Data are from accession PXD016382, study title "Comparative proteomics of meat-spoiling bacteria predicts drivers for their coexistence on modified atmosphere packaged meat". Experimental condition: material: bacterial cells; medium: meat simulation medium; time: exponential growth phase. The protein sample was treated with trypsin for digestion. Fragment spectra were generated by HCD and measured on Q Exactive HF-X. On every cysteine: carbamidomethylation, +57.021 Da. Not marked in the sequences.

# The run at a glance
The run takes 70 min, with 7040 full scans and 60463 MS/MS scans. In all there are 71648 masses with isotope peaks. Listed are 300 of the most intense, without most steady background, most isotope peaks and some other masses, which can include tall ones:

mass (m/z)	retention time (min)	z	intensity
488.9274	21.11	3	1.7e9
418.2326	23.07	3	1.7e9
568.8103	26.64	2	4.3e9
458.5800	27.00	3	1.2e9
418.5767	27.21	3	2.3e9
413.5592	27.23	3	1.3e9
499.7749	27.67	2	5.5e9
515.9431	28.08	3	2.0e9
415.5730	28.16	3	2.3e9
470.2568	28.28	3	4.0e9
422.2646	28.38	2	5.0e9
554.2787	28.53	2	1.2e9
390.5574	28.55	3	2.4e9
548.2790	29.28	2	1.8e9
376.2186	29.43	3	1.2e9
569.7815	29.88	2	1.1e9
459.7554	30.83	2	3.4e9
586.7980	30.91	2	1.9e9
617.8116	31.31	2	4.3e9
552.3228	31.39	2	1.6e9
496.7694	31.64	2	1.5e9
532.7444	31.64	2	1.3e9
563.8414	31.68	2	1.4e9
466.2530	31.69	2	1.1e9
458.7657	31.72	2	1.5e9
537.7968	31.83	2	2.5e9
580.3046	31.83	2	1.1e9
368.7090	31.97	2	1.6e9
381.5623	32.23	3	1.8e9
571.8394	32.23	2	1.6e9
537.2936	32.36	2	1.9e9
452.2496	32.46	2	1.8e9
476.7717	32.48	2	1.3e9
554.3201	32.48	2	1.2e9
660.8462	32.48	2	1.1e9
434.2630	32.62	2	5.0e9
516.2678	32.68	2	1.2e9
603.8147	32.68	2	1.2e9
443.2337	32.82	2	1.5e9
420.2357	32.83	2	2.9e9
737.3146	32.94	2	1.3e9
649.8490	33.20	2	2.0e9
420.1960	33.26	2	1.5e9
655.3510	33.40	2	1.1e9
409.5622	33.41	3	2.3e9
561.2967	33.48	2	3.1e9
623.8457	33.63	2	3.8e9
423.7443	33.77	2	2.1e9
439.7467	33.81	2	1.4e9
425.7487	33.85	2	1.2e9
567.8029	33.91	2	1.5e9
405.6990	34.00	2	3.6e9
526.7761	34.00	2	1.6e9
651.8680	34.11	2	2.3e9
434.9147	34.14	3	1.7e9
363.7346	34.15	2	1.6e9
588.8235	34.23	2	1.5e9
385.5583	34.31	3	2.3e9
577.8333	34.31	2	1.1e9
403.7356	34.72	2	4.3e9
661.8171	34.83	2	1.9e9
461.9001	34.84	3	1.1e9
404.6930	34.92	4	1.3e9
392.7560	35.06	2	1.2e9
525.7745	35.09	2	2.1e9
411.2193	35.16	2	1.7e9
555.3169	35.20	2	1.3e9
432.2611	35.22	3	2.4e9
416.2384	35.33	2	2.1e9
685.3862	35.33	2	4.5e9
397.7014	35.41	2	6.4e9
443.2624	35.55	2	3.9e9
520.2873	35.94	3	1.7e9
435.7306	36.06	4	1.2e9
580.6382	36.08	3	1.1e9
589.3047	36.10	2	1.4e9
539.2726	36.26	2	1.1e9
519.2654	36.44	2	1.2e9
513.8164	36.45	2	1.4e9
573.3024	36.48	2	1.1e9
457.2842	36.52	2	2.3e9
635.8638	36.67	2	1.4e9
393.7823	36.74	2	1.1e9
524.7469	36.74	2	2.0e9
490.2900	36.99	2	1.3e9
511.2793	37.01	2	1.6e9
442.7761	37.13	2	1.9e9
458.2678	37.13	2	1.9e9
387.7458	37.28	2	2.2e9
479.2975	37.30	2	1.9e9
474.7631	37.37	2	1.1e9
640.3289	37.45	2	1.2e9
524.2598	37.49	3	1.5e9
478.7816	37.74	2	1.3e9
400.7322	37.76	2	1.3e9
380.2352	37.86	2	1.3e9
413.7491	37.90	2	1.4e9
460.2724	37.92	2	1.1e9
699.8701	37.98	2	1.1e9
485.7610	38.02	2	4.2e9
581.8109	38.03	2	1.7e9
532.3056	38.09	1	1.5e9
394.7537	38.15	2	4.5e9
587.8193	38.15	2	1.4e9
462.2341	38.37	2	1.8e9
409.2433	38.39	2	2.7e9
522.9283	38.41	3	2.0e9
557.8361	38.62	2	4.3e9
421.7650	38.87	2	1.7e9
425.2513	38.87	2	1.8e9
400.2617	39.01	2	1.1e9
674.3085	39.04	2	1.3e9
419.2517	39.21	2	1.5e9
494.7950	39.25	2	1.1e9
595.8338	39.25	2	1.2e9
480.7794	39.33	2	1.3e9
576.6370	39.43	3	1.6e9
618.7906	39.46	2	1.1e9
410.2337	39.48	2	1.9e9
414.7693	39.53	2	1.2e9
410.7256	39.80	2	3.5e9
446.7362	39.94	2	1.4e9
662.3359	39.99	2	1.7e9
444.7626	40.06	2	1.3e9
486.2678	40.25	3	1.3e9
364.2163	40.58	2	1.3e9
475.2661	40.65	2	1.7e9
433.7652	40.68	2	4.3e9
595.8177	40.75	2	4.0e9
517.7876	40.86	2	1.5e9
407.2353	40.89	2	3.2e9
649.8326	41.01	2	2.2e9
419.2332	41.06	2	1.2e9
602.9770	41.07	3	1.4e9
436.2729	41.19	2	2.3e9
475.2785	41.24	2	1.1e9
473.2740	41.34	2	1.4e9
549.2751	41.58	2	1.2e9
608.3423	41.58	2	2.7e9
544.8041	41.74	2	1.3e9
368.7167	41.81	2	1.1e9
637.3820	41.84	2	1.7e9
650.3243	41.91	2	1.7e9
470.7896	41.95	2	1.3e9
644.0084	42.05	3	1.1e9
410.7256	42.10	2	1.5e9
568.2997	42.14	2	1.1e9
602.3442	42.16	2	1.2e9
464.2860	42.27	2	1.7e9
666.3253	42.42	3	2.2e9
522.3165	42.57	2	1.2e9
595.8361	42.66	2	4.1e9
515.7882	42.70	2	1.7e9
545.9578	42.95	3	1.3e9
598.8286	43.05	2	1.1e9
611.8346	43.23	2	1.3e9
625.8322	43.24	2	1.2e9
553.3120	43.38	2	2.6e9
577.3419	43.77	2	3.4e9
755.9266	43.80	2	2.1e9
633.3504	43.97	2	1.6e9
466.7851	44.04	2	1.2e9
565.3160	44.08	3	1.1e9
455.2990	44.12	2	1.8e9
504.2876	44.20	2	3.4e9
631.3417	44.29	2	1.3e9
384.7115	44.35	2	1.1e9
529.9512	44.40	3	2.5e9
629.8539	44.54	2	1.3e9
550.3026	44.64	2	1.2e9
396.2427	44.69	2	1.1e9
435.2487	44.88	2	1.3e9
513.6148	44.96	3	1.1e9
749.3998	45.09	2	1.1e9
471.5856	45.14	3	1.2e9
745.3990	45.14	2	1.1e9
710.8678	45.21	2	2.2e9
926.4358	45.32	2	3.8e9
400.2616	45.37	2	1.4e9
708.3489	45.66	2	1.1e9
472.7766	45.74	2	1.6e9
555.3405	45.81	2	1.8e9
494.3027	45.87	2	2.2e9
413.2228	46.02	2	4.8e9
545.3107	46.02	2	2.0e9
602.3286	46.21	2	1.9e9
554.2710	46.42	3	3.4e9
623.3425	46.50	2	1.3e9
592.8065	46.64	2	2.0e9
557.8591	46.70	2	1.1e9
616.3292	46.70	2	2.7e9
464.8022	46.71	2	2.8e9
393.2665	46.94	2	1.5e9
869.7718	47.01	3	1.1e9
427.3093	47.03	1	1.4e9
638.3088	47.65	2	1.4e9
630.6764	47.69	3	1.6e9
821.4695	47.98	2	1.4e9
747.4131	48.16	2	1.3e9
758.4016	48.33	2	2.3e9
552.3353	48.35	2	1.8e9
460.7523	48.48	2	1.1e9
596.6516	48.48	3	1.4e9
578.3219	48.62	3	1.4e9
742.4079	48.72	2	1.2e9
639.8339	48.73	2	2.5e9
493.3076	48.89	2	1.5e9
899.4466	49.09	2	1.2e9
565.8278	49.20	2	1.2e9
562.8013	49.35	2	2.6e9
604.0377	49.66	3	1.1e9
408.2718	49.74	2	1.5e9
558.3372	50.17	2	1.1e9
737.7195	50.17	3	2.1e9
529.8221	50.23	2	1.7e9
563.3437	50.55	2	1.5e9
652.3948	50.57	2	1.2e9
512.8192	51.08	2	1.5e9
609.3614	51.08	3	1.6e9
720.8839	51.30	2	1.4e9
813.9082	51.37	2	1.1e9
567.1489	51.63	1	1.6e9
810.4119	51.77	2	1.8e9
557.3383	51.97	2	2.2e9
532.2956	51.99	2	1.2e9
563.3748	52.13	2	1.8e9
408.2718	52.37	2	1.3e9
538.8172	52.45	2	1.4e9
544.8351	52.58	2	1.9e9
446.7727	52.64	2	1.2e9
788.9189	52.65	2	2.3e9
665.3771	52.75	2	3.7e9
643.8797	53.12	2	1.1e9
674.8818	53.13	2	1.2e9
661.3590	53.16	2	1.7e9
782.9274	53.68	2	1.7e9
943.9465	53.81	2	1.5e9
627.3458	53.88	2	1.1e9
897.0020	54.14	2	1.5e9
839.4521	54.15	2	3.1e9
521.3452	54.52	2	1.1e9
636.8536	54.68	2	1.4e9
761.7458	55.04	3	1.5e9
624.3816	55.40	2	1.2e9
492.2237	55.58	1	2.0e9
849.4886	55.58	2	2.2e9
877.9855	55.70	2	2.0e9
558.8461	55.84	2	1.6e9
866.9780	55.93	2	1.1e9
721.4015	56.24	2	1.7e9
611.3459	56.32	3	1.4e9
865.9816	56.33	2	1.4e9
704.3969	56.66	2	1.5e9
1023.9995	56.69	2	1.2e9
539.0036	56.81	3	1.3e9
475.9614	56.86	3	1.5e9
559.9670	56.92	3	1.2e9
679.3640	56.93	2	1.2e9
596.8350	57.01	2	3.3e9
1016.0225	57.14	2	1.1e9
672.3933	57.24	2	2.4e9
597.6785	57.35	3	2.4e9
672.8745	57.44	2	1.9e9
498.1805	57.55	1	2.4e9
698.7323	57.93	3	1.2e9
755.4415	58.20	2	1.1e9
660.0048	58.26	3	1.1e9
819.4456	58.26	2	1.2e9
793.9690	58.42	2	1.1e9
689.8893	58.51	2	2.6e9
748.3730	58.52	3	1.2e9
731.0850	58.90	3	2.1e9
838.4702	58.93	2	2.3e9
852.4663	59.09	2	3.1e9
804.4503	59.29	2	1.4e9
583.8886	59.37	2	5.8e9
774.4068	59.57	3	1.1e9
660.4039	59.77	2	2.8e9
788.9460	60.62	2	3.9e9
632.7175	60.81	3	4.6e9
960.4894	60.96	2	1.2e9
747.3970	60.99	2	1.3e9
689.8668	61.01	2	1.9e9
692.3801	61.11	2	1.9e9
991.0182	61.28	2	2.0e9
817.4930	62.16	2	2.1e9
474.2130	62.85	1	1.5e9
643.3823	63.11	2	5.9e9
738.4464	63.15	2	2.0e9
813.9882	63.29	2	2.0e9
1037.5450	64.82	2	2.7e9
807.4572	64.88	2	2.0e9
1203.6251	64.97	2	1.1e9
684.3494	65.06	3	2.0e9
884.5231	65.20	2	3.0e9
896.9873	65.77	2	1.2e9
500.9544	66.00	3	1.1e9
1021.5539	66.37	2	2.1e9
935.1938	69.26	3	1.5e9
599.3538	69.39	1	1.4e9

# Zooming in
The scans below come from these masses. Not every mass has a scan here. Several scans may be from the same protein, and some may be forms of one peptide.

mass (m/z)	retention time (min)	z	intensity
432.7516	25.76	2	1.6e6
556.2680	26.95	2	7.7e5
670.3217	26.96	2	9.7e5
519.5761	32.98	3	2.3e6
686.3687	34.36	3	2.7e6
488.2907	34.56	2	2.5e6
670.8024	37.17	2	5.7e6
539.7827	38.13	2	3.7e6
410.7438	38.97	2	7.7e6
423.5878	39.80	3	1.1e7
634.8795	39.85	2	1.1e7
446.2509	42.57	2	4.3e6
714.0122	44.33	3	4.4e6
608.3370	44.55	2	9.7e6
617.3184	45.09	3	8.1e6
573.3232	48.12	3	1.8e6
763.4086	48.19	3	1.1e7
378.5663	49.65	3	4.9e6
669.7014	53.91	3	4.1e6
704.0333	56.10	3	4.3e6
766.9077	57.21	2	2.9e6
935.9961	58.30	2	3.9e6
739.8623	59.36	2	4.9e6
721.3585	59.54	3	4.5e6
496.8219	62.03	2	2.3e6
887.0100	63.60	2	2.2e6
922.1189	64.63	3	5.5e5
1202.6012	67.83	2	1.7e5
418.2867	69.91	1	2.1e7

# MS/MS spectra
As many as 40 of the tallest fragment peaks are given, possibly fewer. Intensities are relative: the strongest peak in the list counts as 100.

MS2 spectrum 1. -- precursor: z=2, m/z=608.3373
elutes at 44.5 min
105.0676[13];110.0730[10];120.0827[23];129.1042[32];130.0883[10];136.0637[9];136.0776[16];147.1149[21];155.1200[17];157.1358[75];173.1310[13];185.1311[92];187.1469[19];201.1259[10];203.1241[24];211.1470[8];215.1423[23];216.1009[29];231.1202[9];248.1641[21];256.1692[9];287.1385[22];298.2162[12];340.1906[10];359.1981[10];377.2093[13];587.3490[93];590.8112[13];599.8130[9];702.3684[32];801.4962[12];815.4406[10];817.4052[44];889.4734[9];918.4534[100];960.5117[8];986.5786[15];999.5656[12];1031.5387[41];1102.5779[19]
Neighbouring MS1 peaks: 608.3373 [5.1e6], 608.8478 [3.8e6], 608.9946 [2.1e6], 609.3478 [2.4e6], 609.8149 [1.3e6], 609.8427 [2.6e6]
Marked peaks:
147.1149 → y(1)+ +K
248.1641 → y(2)+ +T
377.2093 → y(3)+ +E
587.3490 → y(5)+ +PI
817.4052 → y(7)+ +DD
918.4534 → y(8)+ +T
1031.5387 → y(9)+ +I
1102.5779 → y(10)+ +A
185.1311 → b(2)+ +LA
298.2162 → b(3)+ +I
129.1042 → y(1)-H2O+
130.0883 → y(1)-NH3+
359.1981 → y(3)-H2O+
157.1358 → a(2)+
187.1469 → internal IT-CO
211.1470 → internal PI
215.1423 → internal IT
340.1906 → internal PIE
Leading candidate: LAITDDPIETK (99%)
Protein: Prephenate dehydratase (pheA, A0A1D2L6V8)

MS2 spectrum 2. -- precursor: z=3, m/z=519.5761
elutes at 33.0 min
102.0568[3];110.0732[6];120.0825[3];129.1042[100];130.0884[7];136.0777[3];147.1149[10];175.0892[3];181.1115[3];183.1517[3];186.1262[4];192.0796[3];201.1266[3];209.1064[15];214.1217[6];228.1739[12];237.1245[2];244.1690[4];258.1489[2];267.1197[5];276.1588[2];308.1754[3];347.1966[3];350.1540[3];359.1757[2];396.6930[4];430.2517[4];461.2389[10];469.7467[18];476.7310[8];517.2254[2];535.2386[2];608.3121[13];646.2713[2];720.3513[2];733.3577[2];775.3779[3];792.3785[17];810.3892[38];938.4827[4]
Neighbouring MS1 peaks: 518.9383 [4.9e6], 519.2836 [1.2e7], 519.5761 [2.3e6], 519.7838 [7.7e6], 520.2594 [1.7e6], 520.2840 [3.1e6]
Marked peaks: no ion series assigned
Leading candidate: unassigned

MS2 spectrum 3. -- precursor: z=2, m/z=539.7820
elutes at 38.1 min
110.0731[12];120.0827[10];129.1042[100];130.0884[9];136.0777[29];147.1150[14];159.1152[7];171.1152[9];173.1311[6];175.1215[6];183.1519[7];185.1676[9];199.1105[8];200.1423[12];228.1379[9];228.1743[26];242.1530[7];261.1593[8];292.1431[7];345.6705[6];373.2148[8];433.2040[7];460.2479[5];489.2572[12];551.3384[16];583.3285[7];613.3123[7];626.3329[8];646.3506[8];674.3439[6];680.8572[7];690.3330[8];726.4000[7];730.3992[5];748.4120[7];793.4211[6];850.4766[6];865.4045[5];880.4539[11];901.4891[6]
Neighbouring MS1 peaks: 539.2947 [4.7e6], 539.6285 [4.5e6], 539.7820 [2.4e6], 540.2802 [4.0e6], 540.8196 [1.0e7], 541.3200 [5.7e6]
Marked peaks:
147.1150 → y(1)+ +K
373.2148 → y(3)+ +PE
460.2479 → y(4)+ +S
646.3506 → y(6)+ +SV
793.4211 → y(7)+ +F
880.4539 → y(8)+ +S
489.2572 → y(9)++ +P
199.1105 → b(2)+ +TP
129.1042 → y(1)-H2O+
130.0884 → y(1)-NH3+
171.1152 → a(2)+
120.0827 → imm(F)
Leading candidate: TPSFSVSPEK (99%)
Protein: DNA primase (dnaG, A0A2X0PY11)

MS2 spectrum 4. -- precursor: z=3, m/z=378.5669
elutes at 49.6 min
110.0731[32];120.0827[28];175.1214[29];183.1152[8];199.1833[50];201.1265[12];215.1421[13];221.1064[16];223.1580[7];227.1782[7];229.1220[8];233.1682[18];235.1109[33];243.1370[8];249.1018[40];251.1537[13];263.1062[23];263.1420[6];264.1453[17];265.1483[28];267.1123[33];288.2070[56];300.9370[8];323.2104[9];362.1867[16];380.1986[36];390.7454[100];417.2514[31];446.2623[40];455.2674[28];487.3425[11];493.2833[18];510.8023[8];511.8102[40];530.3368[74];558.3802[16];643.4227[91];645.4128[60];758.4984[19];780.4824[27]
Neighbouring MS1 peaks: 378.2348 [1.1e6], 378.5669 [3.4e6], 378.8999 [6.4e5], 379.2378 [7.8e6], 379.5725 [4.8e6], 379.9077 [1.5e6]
Marked peaks:
175.1214 → y(1)+ +R
487.3425 → y(4)+ +AIK
558.3802 → y(5)+ +A
645.4128 → y(6)+ +S
323.2104 → y(6)++
758.4984 → y(7)+ +L
510.8023 → y(9)++ +DF
229.1220 → b(2)+ +ID
201.1265 → a(2)+
120.0827 → imm(F)
Leading candidate: IDFLSAAIKR (98%)
Protein: 2-amino-4-hydroxy-6-hydroxymethyldihydropteridine diphosphokinase (folK, A0A2X0QMZ7)
Probable second peptide in the scan: LIEHLLEIR (3+), giving b(2)+ 227.1782, y(2)+ 288.2070, y(3)+ 417.2514, b(4)+ 493.2833, y(4)+ 530.3368, y(5)+ 643.4227, y(6)+ 780.4824

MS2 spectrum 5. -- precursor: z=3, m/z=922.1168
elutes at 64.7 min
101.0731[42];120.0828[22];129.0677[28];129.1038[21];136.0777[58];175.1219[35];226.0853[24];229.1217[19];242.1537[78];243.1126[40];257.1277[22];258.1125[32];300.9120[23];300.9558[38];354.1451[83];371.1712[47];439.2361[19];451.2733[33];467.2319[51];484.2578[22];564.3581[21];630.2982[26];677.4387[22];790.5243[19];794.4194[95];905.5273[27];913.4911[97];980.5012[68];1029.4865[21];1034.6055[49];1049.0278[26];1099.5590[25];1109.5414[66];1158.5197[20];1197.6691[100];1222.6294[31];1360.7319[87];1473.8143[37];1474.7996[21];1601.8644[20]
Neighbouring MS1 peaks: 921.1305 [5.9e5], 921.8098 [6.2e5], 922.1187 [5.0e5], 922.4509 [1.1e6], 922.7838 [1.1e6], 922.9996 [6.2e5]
Marked peaks:
175.1219 → y(1)+ +R
794.4194 → y(6)+
980.5012 → y(7)+ +W
1109.5414 → y(8)+ +E
1222.6294 → y(9)+ +I
129.0677 → b(2)+ +GA
258.1125 → b(3)+ +E
1029.4865 → b(9)+
1158.5197 → b(10)+ +E
101.0731 → a(2)+
120.0828 → imm(F)
136.0777 → imm(Y)
Leading candidate: GAEAFKDFYEQQQIEWPMFLMR (90%)
Protein: DNA primase (dnaG, A0A2X0PY11)

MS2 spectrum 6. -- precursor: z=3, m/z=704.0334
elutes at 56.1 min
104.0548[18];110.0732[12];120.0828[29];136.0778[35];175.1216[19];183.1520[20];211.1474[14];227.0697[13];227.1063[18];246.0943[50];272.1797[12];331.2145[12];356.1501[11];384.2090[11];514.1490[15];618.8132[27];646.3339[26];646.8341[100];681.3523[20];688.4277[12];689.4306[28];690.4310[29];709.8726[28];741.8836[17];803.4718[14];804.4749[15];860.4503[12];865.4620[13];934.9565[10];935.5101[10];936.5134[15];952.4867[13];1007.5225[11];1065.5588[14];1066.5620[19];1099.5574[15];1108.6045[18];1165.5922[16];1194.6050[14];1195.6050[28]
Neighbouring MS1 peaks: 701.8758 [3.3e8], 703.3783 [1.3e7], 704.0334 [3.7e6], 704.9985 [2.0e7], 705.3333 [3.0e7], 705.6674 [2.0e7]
Marked peaks:
175.1216 → y(1)+ +R
860.4503 → y(7)+
1007.5225 → y(8)+ +F
1165.5922 → y(10)+ +GT
709.8726 → y(13)++ +GPV
246.0943 → b(2)+ +MN
104.0548 → imm(M)
110.0732 → imm(H)
120.0828 → imm(F)
136.0778 → imm(Y)
Leading candidate: MNIGYLGPVGTFSYQVAHR (90%)
Protein: Prephenate dehydratase (pheA, A0A1D2L6V8)

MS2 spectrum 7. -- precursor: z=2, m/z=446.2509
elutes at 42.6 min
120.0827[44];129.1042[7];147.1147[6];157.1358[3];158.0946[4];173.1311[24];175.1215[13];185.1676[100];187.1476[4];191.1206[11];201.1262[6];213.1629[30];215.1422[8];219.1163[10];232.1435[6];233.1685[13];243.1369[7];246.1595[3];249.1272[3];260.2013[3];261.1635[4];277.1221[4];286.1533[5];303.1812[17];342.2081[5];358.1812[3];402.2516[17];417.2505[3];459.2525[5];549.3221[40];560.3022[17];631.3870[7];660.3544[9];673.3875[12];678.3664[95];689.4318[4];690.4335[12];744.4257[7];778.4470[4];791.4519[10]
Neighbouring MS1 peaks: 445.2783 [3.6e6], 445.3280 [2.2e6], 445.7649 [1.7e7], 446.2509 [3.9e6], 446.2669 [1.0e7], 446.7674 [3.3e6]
Marked peaks:
175.1215 → y(1)+ +R
459.2525 → y(3)+ +FH
560.3022 → y(4)+ +T
673.3875 → y(5)+ +I
744.4257 → y(6)+ +A
219.1163 → b(2)+ +FA
158.0946 → y(1)-NH3+
191.1206 → a(2)+
120.0827 → imm(F)
Leading candidate: FAITFHR (99%)
Protein: UvrABC system protein C (uvrC, A0A1D2JQY3)

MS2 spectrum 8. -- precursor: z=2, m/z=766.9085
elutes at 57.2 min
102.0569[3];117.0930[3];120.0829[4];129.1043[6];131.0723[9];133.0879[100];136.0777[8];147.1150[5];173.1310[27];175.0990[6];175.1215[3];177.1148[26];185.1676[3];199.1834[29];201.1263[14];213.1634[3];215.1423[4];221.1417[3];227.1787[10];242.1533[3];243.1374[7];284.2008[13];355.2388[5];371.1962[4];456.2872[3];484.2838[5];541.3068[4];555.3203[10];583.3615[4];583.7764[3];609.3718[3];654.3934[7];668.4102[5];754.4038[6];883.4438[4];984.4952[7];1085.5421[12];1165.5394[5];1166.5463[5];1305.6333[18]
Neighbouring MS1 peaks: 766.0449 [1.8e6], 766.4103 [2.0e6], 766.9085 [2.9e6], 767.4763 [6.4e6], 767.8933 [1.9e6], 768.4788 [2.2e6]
Marked peaks: no ion series assigned
Leading candidate: not identified

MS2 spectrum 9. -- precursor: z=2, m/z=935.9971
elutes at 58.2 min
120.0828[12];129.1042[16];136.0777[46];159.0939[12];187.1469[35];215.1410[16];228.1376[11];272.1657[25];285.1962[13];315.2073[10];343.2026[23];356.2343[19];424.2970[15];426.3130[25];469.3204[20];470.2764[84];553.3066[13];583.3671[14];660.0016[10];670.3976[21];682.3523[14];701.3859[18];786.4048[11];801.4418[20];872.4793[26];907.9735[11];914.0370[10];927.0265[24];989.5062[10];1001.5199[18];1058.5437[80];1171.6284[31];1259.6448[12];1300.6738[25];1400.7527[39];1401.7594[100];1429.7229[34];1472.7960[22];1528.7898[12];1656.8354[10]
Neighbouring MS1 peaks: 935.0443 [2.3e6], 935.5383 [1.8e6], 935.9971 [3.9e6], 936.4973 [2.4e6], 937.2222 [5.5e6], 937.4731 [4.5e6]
Marked peaks:
470.2764 → y(4)+
583.3671 → y(5)+ +I
670.3976 → y(6)+ +S
801.4418 → y(7)+ +M
872.4793 → y(8)+ +A
1001.5199 → y(9)+ +E
1058.5437 → y(10)+ +G
1171.6284 → y(11)+ +L
1300.6738 → y(12)+ +E
1429.7229 → y(13)+ +E
1528.7898 → y(14)+ +V
1656.8354 → y(16)+ +GA
215.1410 → b(2)+ +TI
272.1657 → b(3)+ +G
343.2026 → b(4)+ +A
553.3066 → b(6)-H2O+
682.3523 → b(7)-H2O+
187.1469 → a(2)+
315.2073 → a(4)+
228.1376 → internal GAV
Leading candidate: TIGAVEELGEAMSIPTPR (99%)
Protein: UvrABC system protein C (uvrC, A0A1D2JQY3)

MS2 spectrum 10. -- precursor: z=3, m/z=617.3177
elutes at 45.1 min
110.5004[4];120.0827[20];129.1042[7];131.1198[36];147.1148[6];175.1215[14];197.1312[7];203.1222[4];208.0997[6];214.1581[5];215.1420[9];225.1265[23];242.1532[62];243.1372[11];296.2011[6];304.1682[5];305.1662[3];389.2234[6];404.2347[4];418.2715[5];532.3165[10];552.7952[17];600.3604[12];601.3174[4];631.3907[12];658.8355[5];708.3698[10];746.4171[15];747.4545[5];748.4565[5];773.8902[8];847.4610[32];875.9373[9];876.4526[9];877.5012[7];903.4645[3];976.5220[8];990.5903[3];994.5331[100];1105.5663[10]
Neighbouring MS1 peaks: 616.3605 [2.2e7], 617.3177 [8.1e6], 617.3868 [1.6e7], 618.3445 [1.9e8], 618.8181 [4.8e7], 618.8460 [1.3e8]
Marked peaks:
175.1215 → y(1)+ +R
903.4645 → y(7)+
601.3174 → y(10)++ +QGI
658.8355 → y(11)++ +D
708.3698 → y(12)++ +V
773.8902 → y(13)++ +M
875.9373 → y(15)++ +GF
304.1682 → b(3)+ +VGF
129.1042 → a(2)+
120.0827 → imm(F)
Leading candidate: VGFMVDQGIKDEEINR (90%)
Protein: Putative transcriptional regulator (NifA/NtrC family), LevR (BTBSAS_40058, A0A1D2KTN0)

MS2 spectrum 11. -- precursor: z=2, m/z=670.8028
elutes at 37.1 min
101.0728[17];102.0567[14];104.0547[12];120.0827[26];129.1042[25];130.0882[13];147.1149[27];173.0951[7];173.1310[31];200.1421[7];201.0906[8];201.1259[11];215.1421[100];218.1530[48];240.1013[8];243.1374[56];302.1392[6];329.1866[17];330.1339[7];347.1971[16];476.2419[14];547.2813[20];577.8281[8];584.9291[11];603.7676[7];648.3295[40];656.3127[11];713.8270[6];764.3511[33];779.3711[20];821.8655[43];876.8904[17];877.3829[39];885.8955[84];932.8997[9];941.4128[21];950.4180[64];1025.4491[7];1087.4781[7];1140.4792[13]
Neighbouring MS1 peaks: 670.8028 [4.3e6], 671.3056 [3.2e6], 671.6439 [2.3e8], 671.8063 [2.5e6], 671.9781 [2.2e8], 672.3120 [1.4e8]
Marked peaks:
1025.4491 → y(9)+
1140.4792 → y(10)+ +D
201.1259 → b(2)+ +TV
950.4180 → y(8)-H2O+
173.1310 → a(2)+
104.0547 → imm(M)
Leading candidate: TVDGPDDYATMR (60%)
Protein: UvrABC system protein C (uvrC, A0A1D2JQY3), if the peptide is right

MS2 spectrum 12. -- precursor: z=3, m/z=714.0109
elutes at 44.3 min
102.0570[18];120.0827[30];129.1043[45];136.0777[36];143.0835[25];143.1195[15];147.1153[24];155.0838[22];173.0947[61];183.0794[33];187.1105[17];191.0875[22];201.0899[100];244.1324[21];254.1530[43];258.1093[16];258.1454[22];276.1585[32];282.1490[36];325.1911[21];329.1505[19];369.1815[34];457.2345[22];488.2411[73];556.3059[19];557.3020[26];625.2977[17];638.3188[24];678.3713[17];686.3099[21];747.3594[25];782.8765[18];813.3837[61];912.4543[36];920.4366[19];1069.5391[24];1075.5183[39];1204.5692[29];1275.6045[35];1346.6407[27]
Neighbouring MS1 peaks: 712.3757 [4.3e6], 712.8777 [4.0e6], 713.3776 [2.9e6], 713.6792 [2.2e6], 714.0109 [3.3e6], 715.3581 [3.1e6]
Marked peaks:
147.1153 → y(1)+ +K
276.1585 → y(2)+ +E
488.2411 → y(4)+ +PD
625.2977 → y(5)+ +H
813.3837 → y(7)+ +ST
912.4543 → y(8)+ +V
1075.5183 → y(9)+ +Y
1204.5692 → y(10)+ +E
1275.6045 → y(11)+ +A
1346.6407 → y(12)+ +A
747.3594 → y(13)++ +F
782.8765 → y(14)++ +A
920.4366 → y(17)++ +SST
201.0899 → b(2)+ +EA
129.1043 → y(1)-H2O+
258.1454 → y(2)-H2O+
183.0794 → b(2)-H2O+
282.1490 → b(3)-H2O+
369.1815 → b(4)-H2O+
102.0570 → a(1)+
173.0947 → a(2)+
143.0835 → internal AA
187.1105 → internal VS
120.0827 → imm(F)
136.0777 → imm(Y)
Leading candidate: EAVSSTAFAAEYVSTHPDEK via the M+1 peak (99%)
Protein: Prephenate dehydratase (pheA, A0A1D2L6V8)

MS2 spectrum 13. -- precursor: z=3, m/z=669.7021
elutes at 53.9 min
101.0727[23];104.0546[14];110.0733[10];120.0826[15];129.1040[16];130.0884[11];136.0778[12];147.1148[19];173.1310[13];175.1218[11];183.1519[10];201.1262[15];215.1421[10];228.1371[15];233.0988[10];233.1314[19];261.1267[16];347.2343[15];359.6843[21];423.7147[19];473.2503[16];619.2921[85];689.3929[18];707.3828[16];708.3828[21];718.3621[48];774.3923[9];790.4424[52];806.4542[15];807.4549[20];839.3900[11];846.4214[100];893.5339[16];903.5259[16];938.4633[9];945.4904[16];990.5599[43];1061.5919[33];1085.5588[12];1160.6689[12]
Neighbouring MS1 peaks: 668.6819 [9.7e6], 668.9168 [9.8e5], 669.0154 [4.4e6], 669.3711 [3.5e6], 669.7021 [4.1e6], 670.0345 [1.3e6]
Marked peaks:
147.1148 → y(1)+ +K
347.2343 → y(3)+ +TV
689.3929 → y(6)+ +NDI
790.4424 → y(7)+ +T
903.5259 → y(8)+ +L
990.5599 → y(9)+ +S
1061.5919 → y(10)+ +A
1160.6689 → y(11)+ +V
619.2921 → b(5)+
718.3621 → b(6)+ +V
359.6843 → b(6)++
846.4214 → b(7)+ +Q
423.7147 → b(7)++
945.4904 → b(8)+ +V
473.2503 → b(8)++
129.1040 → y(1)-H2O+
130.0884 → y(1)-NH3+
1085.5588 → b(10)-H2O+
173.1310 → internal SL-CO
201.1262 → internal SL
215.1421 → internal LT
228.1371 → internal VQ
101.0727 → imm(Q)
120.0826 → imm(F)
Leading candidate: RAEFDVQVASLTNDITVK via the M+1 peak (99%)
Protein: DJ-1 family protein (BTBSAS_160024, A0A1D2LN42)

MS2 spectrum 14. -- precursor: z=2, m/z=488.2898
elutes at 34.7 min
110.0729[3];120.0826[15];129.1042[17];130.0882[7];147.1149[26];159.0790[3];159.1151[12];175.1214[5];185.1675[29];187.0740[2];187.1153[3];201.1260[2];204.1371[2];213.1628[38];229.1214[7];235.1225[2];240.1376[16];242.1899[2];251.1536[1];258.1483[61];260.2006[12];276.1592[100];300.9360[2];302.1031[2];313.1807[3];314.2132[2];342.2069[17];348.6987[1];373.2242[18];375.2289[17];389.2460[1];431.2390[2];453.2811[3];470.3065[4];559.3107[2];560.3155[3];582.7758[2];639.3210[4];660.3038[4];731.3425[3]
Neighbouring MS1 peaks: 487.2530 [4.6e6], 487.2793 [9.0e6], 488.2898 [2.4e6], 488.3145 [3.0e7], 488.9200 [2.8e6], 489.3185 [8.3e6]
Marked peaks: no ion series assigned
Leading candidate: unknown

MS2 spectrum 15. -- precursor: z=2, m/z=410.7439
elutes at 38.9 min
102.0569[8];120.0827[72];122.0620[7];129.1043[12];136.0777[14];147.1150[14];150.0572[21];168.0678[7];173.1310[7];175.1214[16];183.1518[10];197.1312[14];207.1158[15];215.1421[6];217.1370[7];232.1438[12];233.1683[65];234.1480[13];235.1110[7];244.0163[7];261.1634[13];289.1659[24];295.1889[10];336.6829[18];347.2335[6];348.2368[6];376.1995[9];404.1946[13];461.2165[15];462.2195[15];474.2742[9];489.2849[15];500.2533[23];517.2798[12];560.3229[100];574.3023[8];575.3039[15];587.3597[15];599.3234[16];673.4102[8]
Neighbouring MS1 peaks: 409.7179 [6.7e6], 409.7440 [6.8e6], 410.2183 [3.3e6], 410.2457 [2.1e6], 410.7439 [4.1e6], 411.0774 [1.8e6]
Marked peaks:
175.1214 → y(1)+ +R
289.1659 → y(2)+ +N
376.1995 → y(3)+ +S
489.2849 → y(4)+ +L
560.3229 → y(5)+ +A
673.4102 → y(6)+ +I
261.1634 → b(2)+ +FI
233.1683 → a(2)+
120.0827 → imm(F)
Leading candidate: FIALSNR (99%)
Protein: Prephenate dehydratase (pheA, A0A1D2L6V8)

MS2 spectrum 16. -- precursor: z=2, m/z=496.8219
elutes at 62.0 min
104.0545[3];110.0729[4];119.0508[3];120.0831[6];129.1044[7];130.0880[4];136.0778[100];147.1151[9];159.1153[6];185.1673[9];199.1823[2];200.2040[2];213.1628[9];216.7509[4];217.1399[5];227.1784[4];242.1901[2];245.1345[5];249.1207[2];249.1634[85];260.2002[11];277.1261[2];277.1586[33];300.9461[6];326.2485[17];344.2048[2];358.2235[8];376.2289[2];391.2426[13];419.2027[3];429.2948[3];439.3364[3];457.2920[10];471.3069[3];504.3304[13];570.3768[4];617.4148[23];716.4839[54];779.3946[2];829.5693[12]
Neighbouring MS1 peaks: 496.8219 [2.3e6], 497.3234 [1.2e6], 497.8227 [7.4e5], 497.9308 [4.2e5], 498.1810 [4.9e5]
Marked peaks:
147.1151 → y(1)+ +K
260.2002 → y(2)+ +L
391.2426 → y(3)+ +M
504.3304 → y(4)+ +L
617.4148 → y(5)+ +L
716.4839 → y(6)+ +V
829.5693 → y(7)+ +L
277.1586 → b(2)+ +YL
376.2289 → b(3)+ +V
129.1044 → y(1)-H2O+
130.0880 → y(1)-NH3+
242.1901 → y(2)-H2O+
471.3069 → b(4)-H2O+
249.1634 → a(2)+
185.1673 → internal LV-CO
199.1823 → internal LL-CO
213.1628 → internal LV
217.1399 → internal LM-CO
227.1784 → internal LL
245.1345 → internal LM
326.2485 → internal LVL
358.2235 → internal LLM
439.3364 → internal LVLL
457.2920 → internal VLLM
104.0545 → imm(M)
136.0778 → imm(Y)
Leading candidate: YLVLLMLK (99%)
Protein: DNA primase (dnaG, A0A2X0PY11)

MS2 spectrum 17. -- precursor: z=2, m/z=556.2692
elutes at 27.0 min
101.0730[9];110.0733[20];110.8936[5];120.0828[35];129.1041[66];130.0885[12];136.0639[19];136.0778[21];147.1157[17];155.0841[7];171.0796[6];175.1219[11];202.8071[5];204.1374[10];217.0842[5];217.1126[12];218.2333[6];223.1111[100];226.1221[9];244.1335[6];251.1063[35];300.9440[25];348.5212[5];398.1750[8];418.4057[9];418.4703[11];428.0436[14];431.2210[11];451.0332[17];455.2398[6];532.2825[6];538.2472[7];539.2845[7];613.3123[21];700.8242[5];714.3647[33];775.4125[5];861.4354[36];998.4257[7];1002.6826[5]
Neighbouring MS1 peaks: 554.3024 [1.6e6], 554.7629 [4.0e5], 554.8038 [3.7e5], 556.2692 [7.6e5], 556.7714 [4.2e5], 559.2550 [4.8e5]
Marked peaks:
147.1157 → y(1)+ +K
204.1374 → y(2)+ +G
455.2398 → y(4)+ +HN
613.3123 → y(6)+ +GT
714.3647 → y(7)+ +T
861.4354 → y(8)+ +F
431.2210 → y(8)++
251.1063 → b(2)+ +SY
398.1750 → b(3)+ +F
129.1041 → y(1)-H2O+
130.0885 → y(1)-NH3+
223.1111 → a(2)+
110.0733 → imm(H)
120.0828 → imm(F)
136.0778 → imm(Y)
Leading candidate: SYFTGTHNGK (95%)
Protein: UvrABC system protein C (uvrC, A0A1D2JQY3)

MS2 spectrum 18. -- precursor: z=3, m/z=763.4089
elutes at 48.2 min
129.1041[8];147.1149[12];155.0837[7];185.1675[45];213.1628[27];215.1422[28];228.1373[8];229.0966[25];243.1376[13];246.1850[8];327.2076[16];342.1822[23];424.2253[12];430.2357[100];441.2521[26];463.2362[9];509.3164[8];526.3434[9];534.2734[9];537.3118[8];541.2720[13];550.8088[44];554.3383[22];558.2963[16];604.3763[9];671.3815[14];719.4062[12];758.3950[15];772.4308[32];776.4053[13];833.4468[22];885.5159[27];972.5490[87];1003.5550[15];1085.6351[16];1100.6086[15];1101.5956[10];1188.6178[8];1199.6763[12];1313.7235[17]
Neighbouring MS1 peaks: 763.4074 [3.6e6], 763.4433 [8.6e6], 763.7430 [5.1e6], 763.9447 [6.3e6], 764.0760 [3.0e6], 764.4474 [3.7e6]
Marked peaks:
147.1149 → y(1)+ +K
246.1850 → y(2)+ +V
604.3763 → y(6)+
719.4062 → y(7)+ +D
833.4468 → y(8)+ +N
1003.5550 → y(10)+ +GL
1100.6086 → y(11)+ +P
550.8088 → y(11)++
243.1376 → b(2)+ +EI
776.4053 → b(7)+
1188.6178 → b(11)+
129.1041 → y(1)-H2O+
758.3950 → b(7)-H2O+
215.1422 → a(2)+
463.2362 → internal PEHV
Leading candidate: EIAPEHVPLDSPGLNDTSGIVK (90%)
Protein: 2-amino-4-hydroxy-6-hydroxymethyldihydropteridine diphosphokinase (folK, A0A2X0QMZ7)
Probable second peptide in the scan: VINNLSLTIQPGEK (2+), giving b(2)+ 213.1628, b(3)+ 327.2076, y(4)+ 430.2357, b(4)+ 441.2521, b(5)+ 554.3383, y(5)+ 558.2963, y(6)+ 671.3815, y(7)+ 772.4308, y(8)+ 885.5159, y(9)+ 972.5490, y(10)+ 1085.6351, y(11)+ 1199.6763, y(12)+ 1313.7235

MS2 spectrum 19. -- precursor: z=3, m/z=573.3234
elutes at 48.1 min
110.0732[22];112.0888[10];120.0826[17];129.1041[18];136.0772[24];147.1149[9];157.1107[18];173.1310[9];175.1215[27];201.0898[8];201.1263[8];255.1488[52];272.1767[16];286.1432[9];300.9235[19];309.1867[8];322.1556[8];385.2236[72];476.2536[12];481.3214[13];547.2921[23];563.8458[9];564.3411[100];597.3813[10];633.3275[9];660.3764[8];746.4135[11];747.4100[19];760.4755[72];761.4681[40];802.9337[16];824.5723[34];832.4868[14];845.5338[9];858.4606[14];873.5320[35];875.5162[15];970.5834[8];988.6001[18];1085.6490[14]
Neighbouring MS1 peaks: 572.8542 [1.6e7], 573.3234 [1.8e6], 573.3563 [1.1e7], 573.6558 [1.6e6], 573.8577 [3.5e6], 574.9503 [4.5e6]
Marked peaks:
175.1215 → y(1)+ +R
476.2536 → y(4)+ +TAE
547.2921 → y(5)+ +A
660.3764 → y(6)+ +L
747.4100 → y(7)+ +S
802.9337 → y(15)++
286.1432 → b(3)+ +IN(+0.98)G
858.4606 → b(8)+
157.1107 → y(1)-H2O+
201.1263 → a(2)+
112.0888 → imm(R-NH3)
136.0772 → imm(Y)
Leading candidate: IN(+0.98)GRPVGYLSLATAER (90%)
Protein: Putative transcriptional regulator (NifA/NtrC family), LevR (BTBSAS_40058, A0A1D2KTN0)

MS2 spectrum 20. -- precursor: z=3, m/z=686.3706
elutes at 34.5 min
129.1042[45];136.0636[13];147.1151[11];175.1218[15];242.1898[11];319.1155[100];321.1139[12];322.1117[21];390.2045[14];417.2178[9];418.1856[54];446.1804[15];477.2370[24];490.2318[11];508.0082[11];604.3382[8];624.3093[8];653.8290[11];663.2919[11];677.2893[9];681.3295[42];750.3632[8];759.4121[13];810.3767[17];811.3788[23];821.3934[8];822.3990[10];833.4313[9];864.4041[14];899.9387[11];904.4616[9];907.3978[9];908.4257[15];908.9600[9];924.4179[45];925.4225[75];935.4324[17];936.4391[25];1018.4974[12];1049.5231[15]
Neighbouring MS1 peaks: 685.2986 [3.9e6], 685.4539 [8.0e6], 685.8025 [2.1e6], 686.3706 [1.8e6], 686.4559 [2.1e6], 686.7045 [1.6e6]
Marked peaks:
175.1218 → y(1)+ +R
833.4313 → y(7)+
417.2178 → y(7)++
904.4616 → y(8)+ +A
1018.4974 → y(9)+ +N
242.1898 → b(2)+ +LK
899.9387 → y(16)-NH3++
Leading candidate: LKQEQIDALNANDSDKVR (90%)
Protein: DNA primase (dnaG, A0A2X0PY11)

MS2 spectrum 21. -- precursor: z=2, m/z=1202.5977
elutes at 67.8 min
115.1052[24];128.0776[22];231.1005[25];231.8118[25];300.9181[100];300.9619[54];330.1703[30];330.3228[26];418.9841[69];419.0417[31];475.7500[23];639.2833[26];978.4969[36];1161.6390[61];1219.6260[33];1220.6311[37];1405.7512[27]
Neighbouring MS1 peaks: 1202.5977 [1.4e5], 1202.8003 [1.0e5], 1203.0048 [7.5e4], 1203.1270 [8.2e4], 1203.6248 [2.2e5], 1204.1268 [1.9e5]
Marked peaks: no ion series assigned
Leading candidate: unidentified

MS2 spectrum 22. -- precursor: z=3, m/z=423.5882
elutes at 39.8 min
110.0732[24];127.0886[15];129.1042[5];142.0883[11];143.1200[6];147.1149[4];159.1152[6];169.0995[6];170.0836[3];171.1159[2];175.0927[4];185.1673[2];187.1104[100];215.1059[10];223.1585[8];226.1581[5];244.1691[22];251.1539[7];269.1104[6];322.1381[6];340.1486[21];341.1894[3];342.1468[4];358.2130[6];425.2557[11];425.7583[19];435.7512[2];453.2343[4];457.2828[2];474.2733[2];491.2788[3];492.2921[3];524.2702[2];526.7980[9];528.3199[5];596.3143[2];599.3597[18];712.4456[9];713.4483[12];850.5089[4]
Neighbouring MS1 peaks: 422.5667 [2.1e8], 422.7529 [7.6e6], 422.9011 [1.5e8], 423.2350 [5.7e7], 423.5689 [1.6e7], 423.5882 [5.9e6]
Marked peaks:
435.7512 → y(8)++
492.2921 → y(9)++ +I
187.1104 → b(2)+ +SV
169.0995 → b(2)-H2O+
159.1152 → a(2)+
110.0732 → imm(H)
Leading candidate: SVVISGHIITSR (90%)
Protein: DJ-1 family protein (BTBSAS_160024, A0A1D2LN42)

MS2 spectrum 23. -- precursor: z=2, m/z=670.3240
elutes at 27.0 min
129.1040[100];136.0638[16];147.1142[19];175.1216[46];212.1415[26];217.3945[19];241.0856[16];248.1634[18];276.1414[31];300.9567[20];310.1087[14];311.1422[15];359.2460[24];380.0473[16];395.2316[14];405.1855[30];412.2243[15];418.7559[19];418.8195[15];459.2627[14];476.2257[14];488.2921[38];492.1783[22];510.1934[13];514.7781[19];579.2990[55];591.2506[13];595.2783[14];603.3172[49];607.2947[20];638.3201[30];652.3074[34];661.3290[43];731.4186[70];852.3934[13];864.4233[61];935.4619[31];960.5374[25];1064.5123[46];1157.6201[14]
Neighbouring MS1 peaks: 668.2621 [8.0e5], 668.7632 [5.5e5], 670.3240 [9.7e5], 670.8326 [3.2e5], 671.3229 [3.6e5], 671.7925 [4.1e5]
Marked peaks:
147.1142 → y(1)+ +K
248.1634 → y(2)+ +T
395.2316 → y(3)+ +F
864.4233 → y(7)+
935.4619 → y(8)+ +A
1064.5123 → y(9)+ +E
276.1414 → b(2)+ +M(+15.99)K
405.1855 → b(3)+ +E
476.2257 → b(4)+ +A
129.1040 → y(1)-H2O+
212.1415 → b(2)-CH4SO+
412.2243 → b(4)-CH4SO+
638.3201 → parent-CH4SO++
Leading candidate: M(+15.99)KEAPNEEFTK (99%)
Protein: UvrABC system protein C (uvrC, A0A1D2JQY3)

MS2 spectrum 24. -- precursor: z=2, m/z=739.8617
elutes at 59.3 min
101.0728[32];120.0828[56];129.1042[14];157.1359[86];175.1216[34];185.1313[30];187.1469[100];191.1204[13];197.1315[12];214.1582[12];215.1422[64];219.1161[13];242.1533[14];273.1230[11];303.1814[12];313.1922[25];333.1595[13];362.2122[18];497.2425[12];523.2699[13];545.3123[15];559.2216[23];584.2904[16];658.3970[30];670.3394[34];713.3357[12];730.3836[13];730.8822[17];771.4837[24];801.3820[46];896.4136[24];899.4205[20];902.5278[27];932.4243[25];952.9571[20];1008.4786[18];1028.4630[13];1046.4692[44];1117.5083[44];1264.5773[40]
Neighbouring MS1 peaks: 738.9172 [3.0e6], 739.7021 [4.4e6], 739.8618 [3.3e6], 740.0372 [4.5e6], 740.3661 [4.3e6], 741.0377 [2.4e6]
Marked peaks:
175.1216 → y(1)+ +R
523.2699 → y(4)+ +NYA
670.3394 → y(5)+ +F
801.3820 → y(6)+ +M
932.4243 → y(7)+ +M
1046.4692 → y(8)+ +N
1117.5083 → y(9)+ +A
1264.5773 → y(10)+ +F
215.1422 → b(2)+ +TL
362.2122 → b(3)+ +F
197.1315 → b(2)-H2O+
187.1469 → a(2)+
191.1204 → internal FA-CO
219.1161 → internal FA
333.1595 → internal FAN
120.0828 → imm(F)
Leading candidate: TLFANMMFNYAR (99%)
Protein: Putative transcriptional regulator (NifA/NtrC family), LevR (BTBSAS_40058, A0A1D2KTN0)
Probable second peptide in the scan: AIQLSNAFTDKEWEFFDR (3+), giving b(2)+ 185.1313, b(3)+ 313.1922, y(4)+ 584.2904, y(5)+ 713.3357, y(6)+ 899.4205, y(7)+ 1028.4630

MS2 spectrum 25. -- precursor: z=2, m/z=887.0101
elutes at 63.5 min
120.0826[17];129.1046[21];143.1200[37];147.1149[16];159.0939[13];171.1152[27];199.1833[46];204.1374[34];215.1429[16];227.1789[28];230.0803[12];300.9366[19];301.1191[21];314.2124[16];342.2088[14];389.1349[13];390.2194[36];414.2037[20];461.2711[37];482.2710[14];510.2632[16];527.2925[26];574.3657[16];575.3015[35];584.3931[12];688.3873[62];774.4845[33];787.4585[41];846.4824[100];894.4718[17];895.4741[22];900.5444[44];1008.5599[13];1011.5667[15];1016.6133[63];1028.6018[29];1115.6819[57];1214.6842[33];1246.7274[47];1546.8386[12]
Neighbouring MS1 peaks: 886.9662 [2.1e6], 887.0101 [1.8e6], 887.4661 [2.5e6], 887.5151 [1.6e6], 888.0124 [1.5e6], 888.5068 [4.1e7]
Marked peaks:
147.1149 → y(1)+ +K
574.3657 → y(6)+
774.4845 → y(8)+ +SL
1016.6133 → y(10)+ +EI
1115.6819 → y(11)+ +V
1246.7274 → y(12)+ +M
1546.8386 → y(15)+ +DNA
227.1789 → b(2)+ +LL
342.2088 → b(3)+ +D
527.2925 → b(5)+ +NA
129.1046 → y(1)-H2O+
510.2632 → b(5)-NH3+
199.1833 → a(2)+
314.2124 → a(3)+
301.1191 → internal DNA
414.2037 → internal LDNA
Leading candidate: LLDNAMVEISLLGGTVK (99%)
Protein: Prephenate dehydratase (pheA, A0A1D2L6V8)

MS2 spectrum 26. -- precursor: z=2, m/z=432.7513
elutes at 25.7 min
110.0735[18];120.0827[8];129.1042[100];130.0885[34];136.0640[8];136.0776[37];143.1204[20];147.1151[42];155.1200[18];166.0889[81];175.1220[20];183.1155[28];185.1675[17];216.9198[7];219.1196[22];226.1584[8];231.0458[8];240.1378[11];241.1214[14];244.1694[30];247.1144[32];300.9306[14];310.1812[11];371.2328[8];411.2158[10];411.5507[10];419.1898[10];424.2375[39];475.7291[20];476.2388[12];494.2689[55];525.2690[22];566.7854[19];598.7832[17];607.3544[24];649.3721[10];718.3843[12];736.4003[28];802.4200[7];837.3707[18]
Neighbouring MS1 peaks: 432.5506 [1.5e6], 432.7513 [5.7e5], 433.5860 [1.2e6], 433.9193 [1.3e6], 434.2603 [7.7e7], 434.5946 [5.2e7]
Marked peaks:
147.1151 → y(1)+ +K
310.1812 → y(2)+ +Y
494.2689 → y(4)+ +PS
607.3544 → y(5)+ +I
736.4003 → y(6)+ +E
371.2328 → b(3)+ +KEI
718.3843 → b(6)+ +PSY
129.1042 → y(1)-H2O+
130.0885 → y(1)-NH3+
240.1378 → b(2)-H2O+
241.1214 → b(2)-NH3+
424.2375 → parent-NH3++
136.0776 → imm(Y)
Leading candidate: KEIPSYK (99%)
Protein: HIT family protein (hinT, A0A1D2KB85)

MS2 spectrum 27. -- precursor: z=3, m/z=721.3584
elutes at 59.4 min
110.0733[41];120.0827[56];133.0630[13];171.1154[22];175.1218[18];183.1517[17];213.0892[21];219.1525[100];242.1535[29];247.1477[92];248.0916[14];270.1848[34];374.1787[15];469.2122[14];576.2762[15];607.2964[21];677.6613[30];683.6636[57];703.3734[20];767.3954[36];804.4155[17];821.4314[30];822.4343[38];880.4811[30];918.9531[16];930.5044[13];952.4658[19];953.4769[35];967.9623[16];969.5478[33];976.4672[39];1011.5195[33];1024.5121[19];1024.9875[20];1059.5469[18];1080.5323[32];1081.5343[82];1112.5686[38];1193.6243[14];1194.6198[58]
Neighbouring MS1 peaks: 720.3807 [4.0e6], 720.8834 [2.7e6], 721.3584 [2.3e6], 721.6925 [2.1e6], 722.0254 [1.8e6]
Marked peaks:
175.1218 → y(1)+ +R
767.3954 → y(6)+
880.4811 → y(7)+ +L
1011.5195 → y(8)+ +M
1112.5686 → y(9)+ +T
804.4155 → y(14)++
918.9531 → y(16)++ +ND
976.4672 → y(17)++ +D
1024.9875 → y(18)++ +P
683.6636 → y(18)+++
576.2762 → b(11)++
967.9623 → y(17)-NH3++
183.1517 → a(2)+
1081.5343 → parent++
110.0733 → imm(H)
120.0827 → imm(F)
Leading candidate: LPDNDSGTLHTMLSTFAWR (99%)
Protein: Prephenate dehydratase (pheA, A0A1D2L6V8)
Probable second peptide in the scan: FVIGAMTIEAMTR (2+), giving b(2)+ 247.1477, y(5)+ 607.2964, y(7)+ 821.4314, y(10)+ 1080.5323, y(11)+ 1193.6243

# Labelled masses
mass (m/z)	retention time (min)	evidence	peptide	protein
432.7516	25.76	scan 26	KEIPSYK	hinT
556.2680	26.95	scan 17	SYFTGTHNGK	uvrC
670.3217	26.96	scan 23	M(+15.99)KEAPNEEFTK	uvrC
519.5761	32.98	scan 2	unassigned	-
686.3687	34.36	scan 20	LKQEQIDALNANDSDKVR	dnaG
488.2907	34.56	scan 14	unassigned	-
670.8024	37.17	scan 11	TVDGPDDYATMR (uncertain)	uvrC, if the peptide is right
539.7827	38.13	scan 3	TPSFSVSPEK	dnaG
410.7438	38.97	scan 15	FIALSNR	pheA
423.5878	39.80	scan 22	SVVISGHIITSR	DJ-1 family protein (A0A1D2LN42)
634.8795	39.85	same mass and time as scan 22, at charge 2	SVVISGHIITSR	DJ-1 family protein (A0A1D2LN42)
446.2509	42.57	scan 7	FAITFHR	uvrC
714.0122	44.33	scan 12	EAVSSTAFAAEYVSTHPDEK via the M+1 peak	pheA
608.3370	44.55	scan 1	LAITDDPIETK	pheA
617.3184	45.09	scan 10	VGFMVDQGIKDEEINR	Putative transcriptional regulator (NifA/NtrC family), LevR (A0A1D2KTN0)
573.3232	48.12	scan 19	IN(+0.98)GRPVGYLSLATAER	Putative transcriptional regulator (NifA/NtrC family), LevR (A0A1D2KTN0)
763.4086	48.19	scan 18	EIAPEHVPLDSPGLNDTSGIVK	folK
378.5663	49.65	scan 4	IDFLSAAIKR	folK
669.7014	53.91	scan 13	RAEFDVQVASLTNDITVK via the M+1 peak	DJ-1 family protein (A0A1D2LN42)
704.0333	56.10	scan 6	MNIGYLGPVGTFSYQVAHR	pheA
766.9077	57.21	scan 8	unassigned	-
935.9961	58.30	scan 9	TIGAVEELGEAMSIPTPR	uvrC
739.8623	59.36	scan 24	TLFANMMFNYAR	Putative transcriptional regulator (NifA/NtrC family), LevR (A0A1D2KTN0)
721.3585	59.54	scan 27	LPDNDSGTLHTMLSTFAWR	pheA
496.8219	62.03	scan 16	YLVLLMLK	dnaG
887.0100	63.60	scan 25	LLDNAMVEISLLGGTVK	pheA
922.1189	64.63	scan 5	GAEAFKDFYEQQQIEWPMFLMR	dnaG
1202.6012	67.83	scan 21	unassigned	-
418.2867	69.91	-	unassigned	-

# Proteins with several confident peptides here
- Scans 1, 6, 12, 15, 25 and 27: 6 peptides of Prephenate dehydratase (pheA, A0A1D2L6V8). These scans cover residues 1-19, 126-145, 177-183, 185-195, 202-220 and 253-269 of its 280 residues.
- Scans 3, 5, 16 and 20: 4 peptides of DNA primase (dnaG, A0A2X0PY11). These scans cover residues 47-56, 361-382, 471-478 and 572-589 of its 605 residues.
- Scans 4 and 18: 2 peptides of 2-amino-4-hydroxy-6-hydroxymethyldihydropteridine diphosphokinase (folK, A0A2X0QMZ7). These scans cover residues 16-25 and 130-151 of its 157 residues.
- Scans 7, 9, 17 and 23: 4 peptides of UvrABC system protein C (uvrC, A0A1D2JQY3). These scans cover residues 43-52, 362-379, 521-527 and 563-573 of its 590 residues. Scan 11 may belong here too.
- Scans 10, 19 and 24: 3 peptides of Putative transcriptional regulator (NifA/NtrC family), LevR (BTBSAS_40058, A0A1D2KTN0). These scans cover residues 61-76, 151-162 and 426-441 of its 943 residues.
- Scans 13 and 22: 2 peptides of DJ-1 family protein (BTBSAS_160024, A0A1D2LN42). These scans cover residues 26-43 and 139-150 of its 182 residues.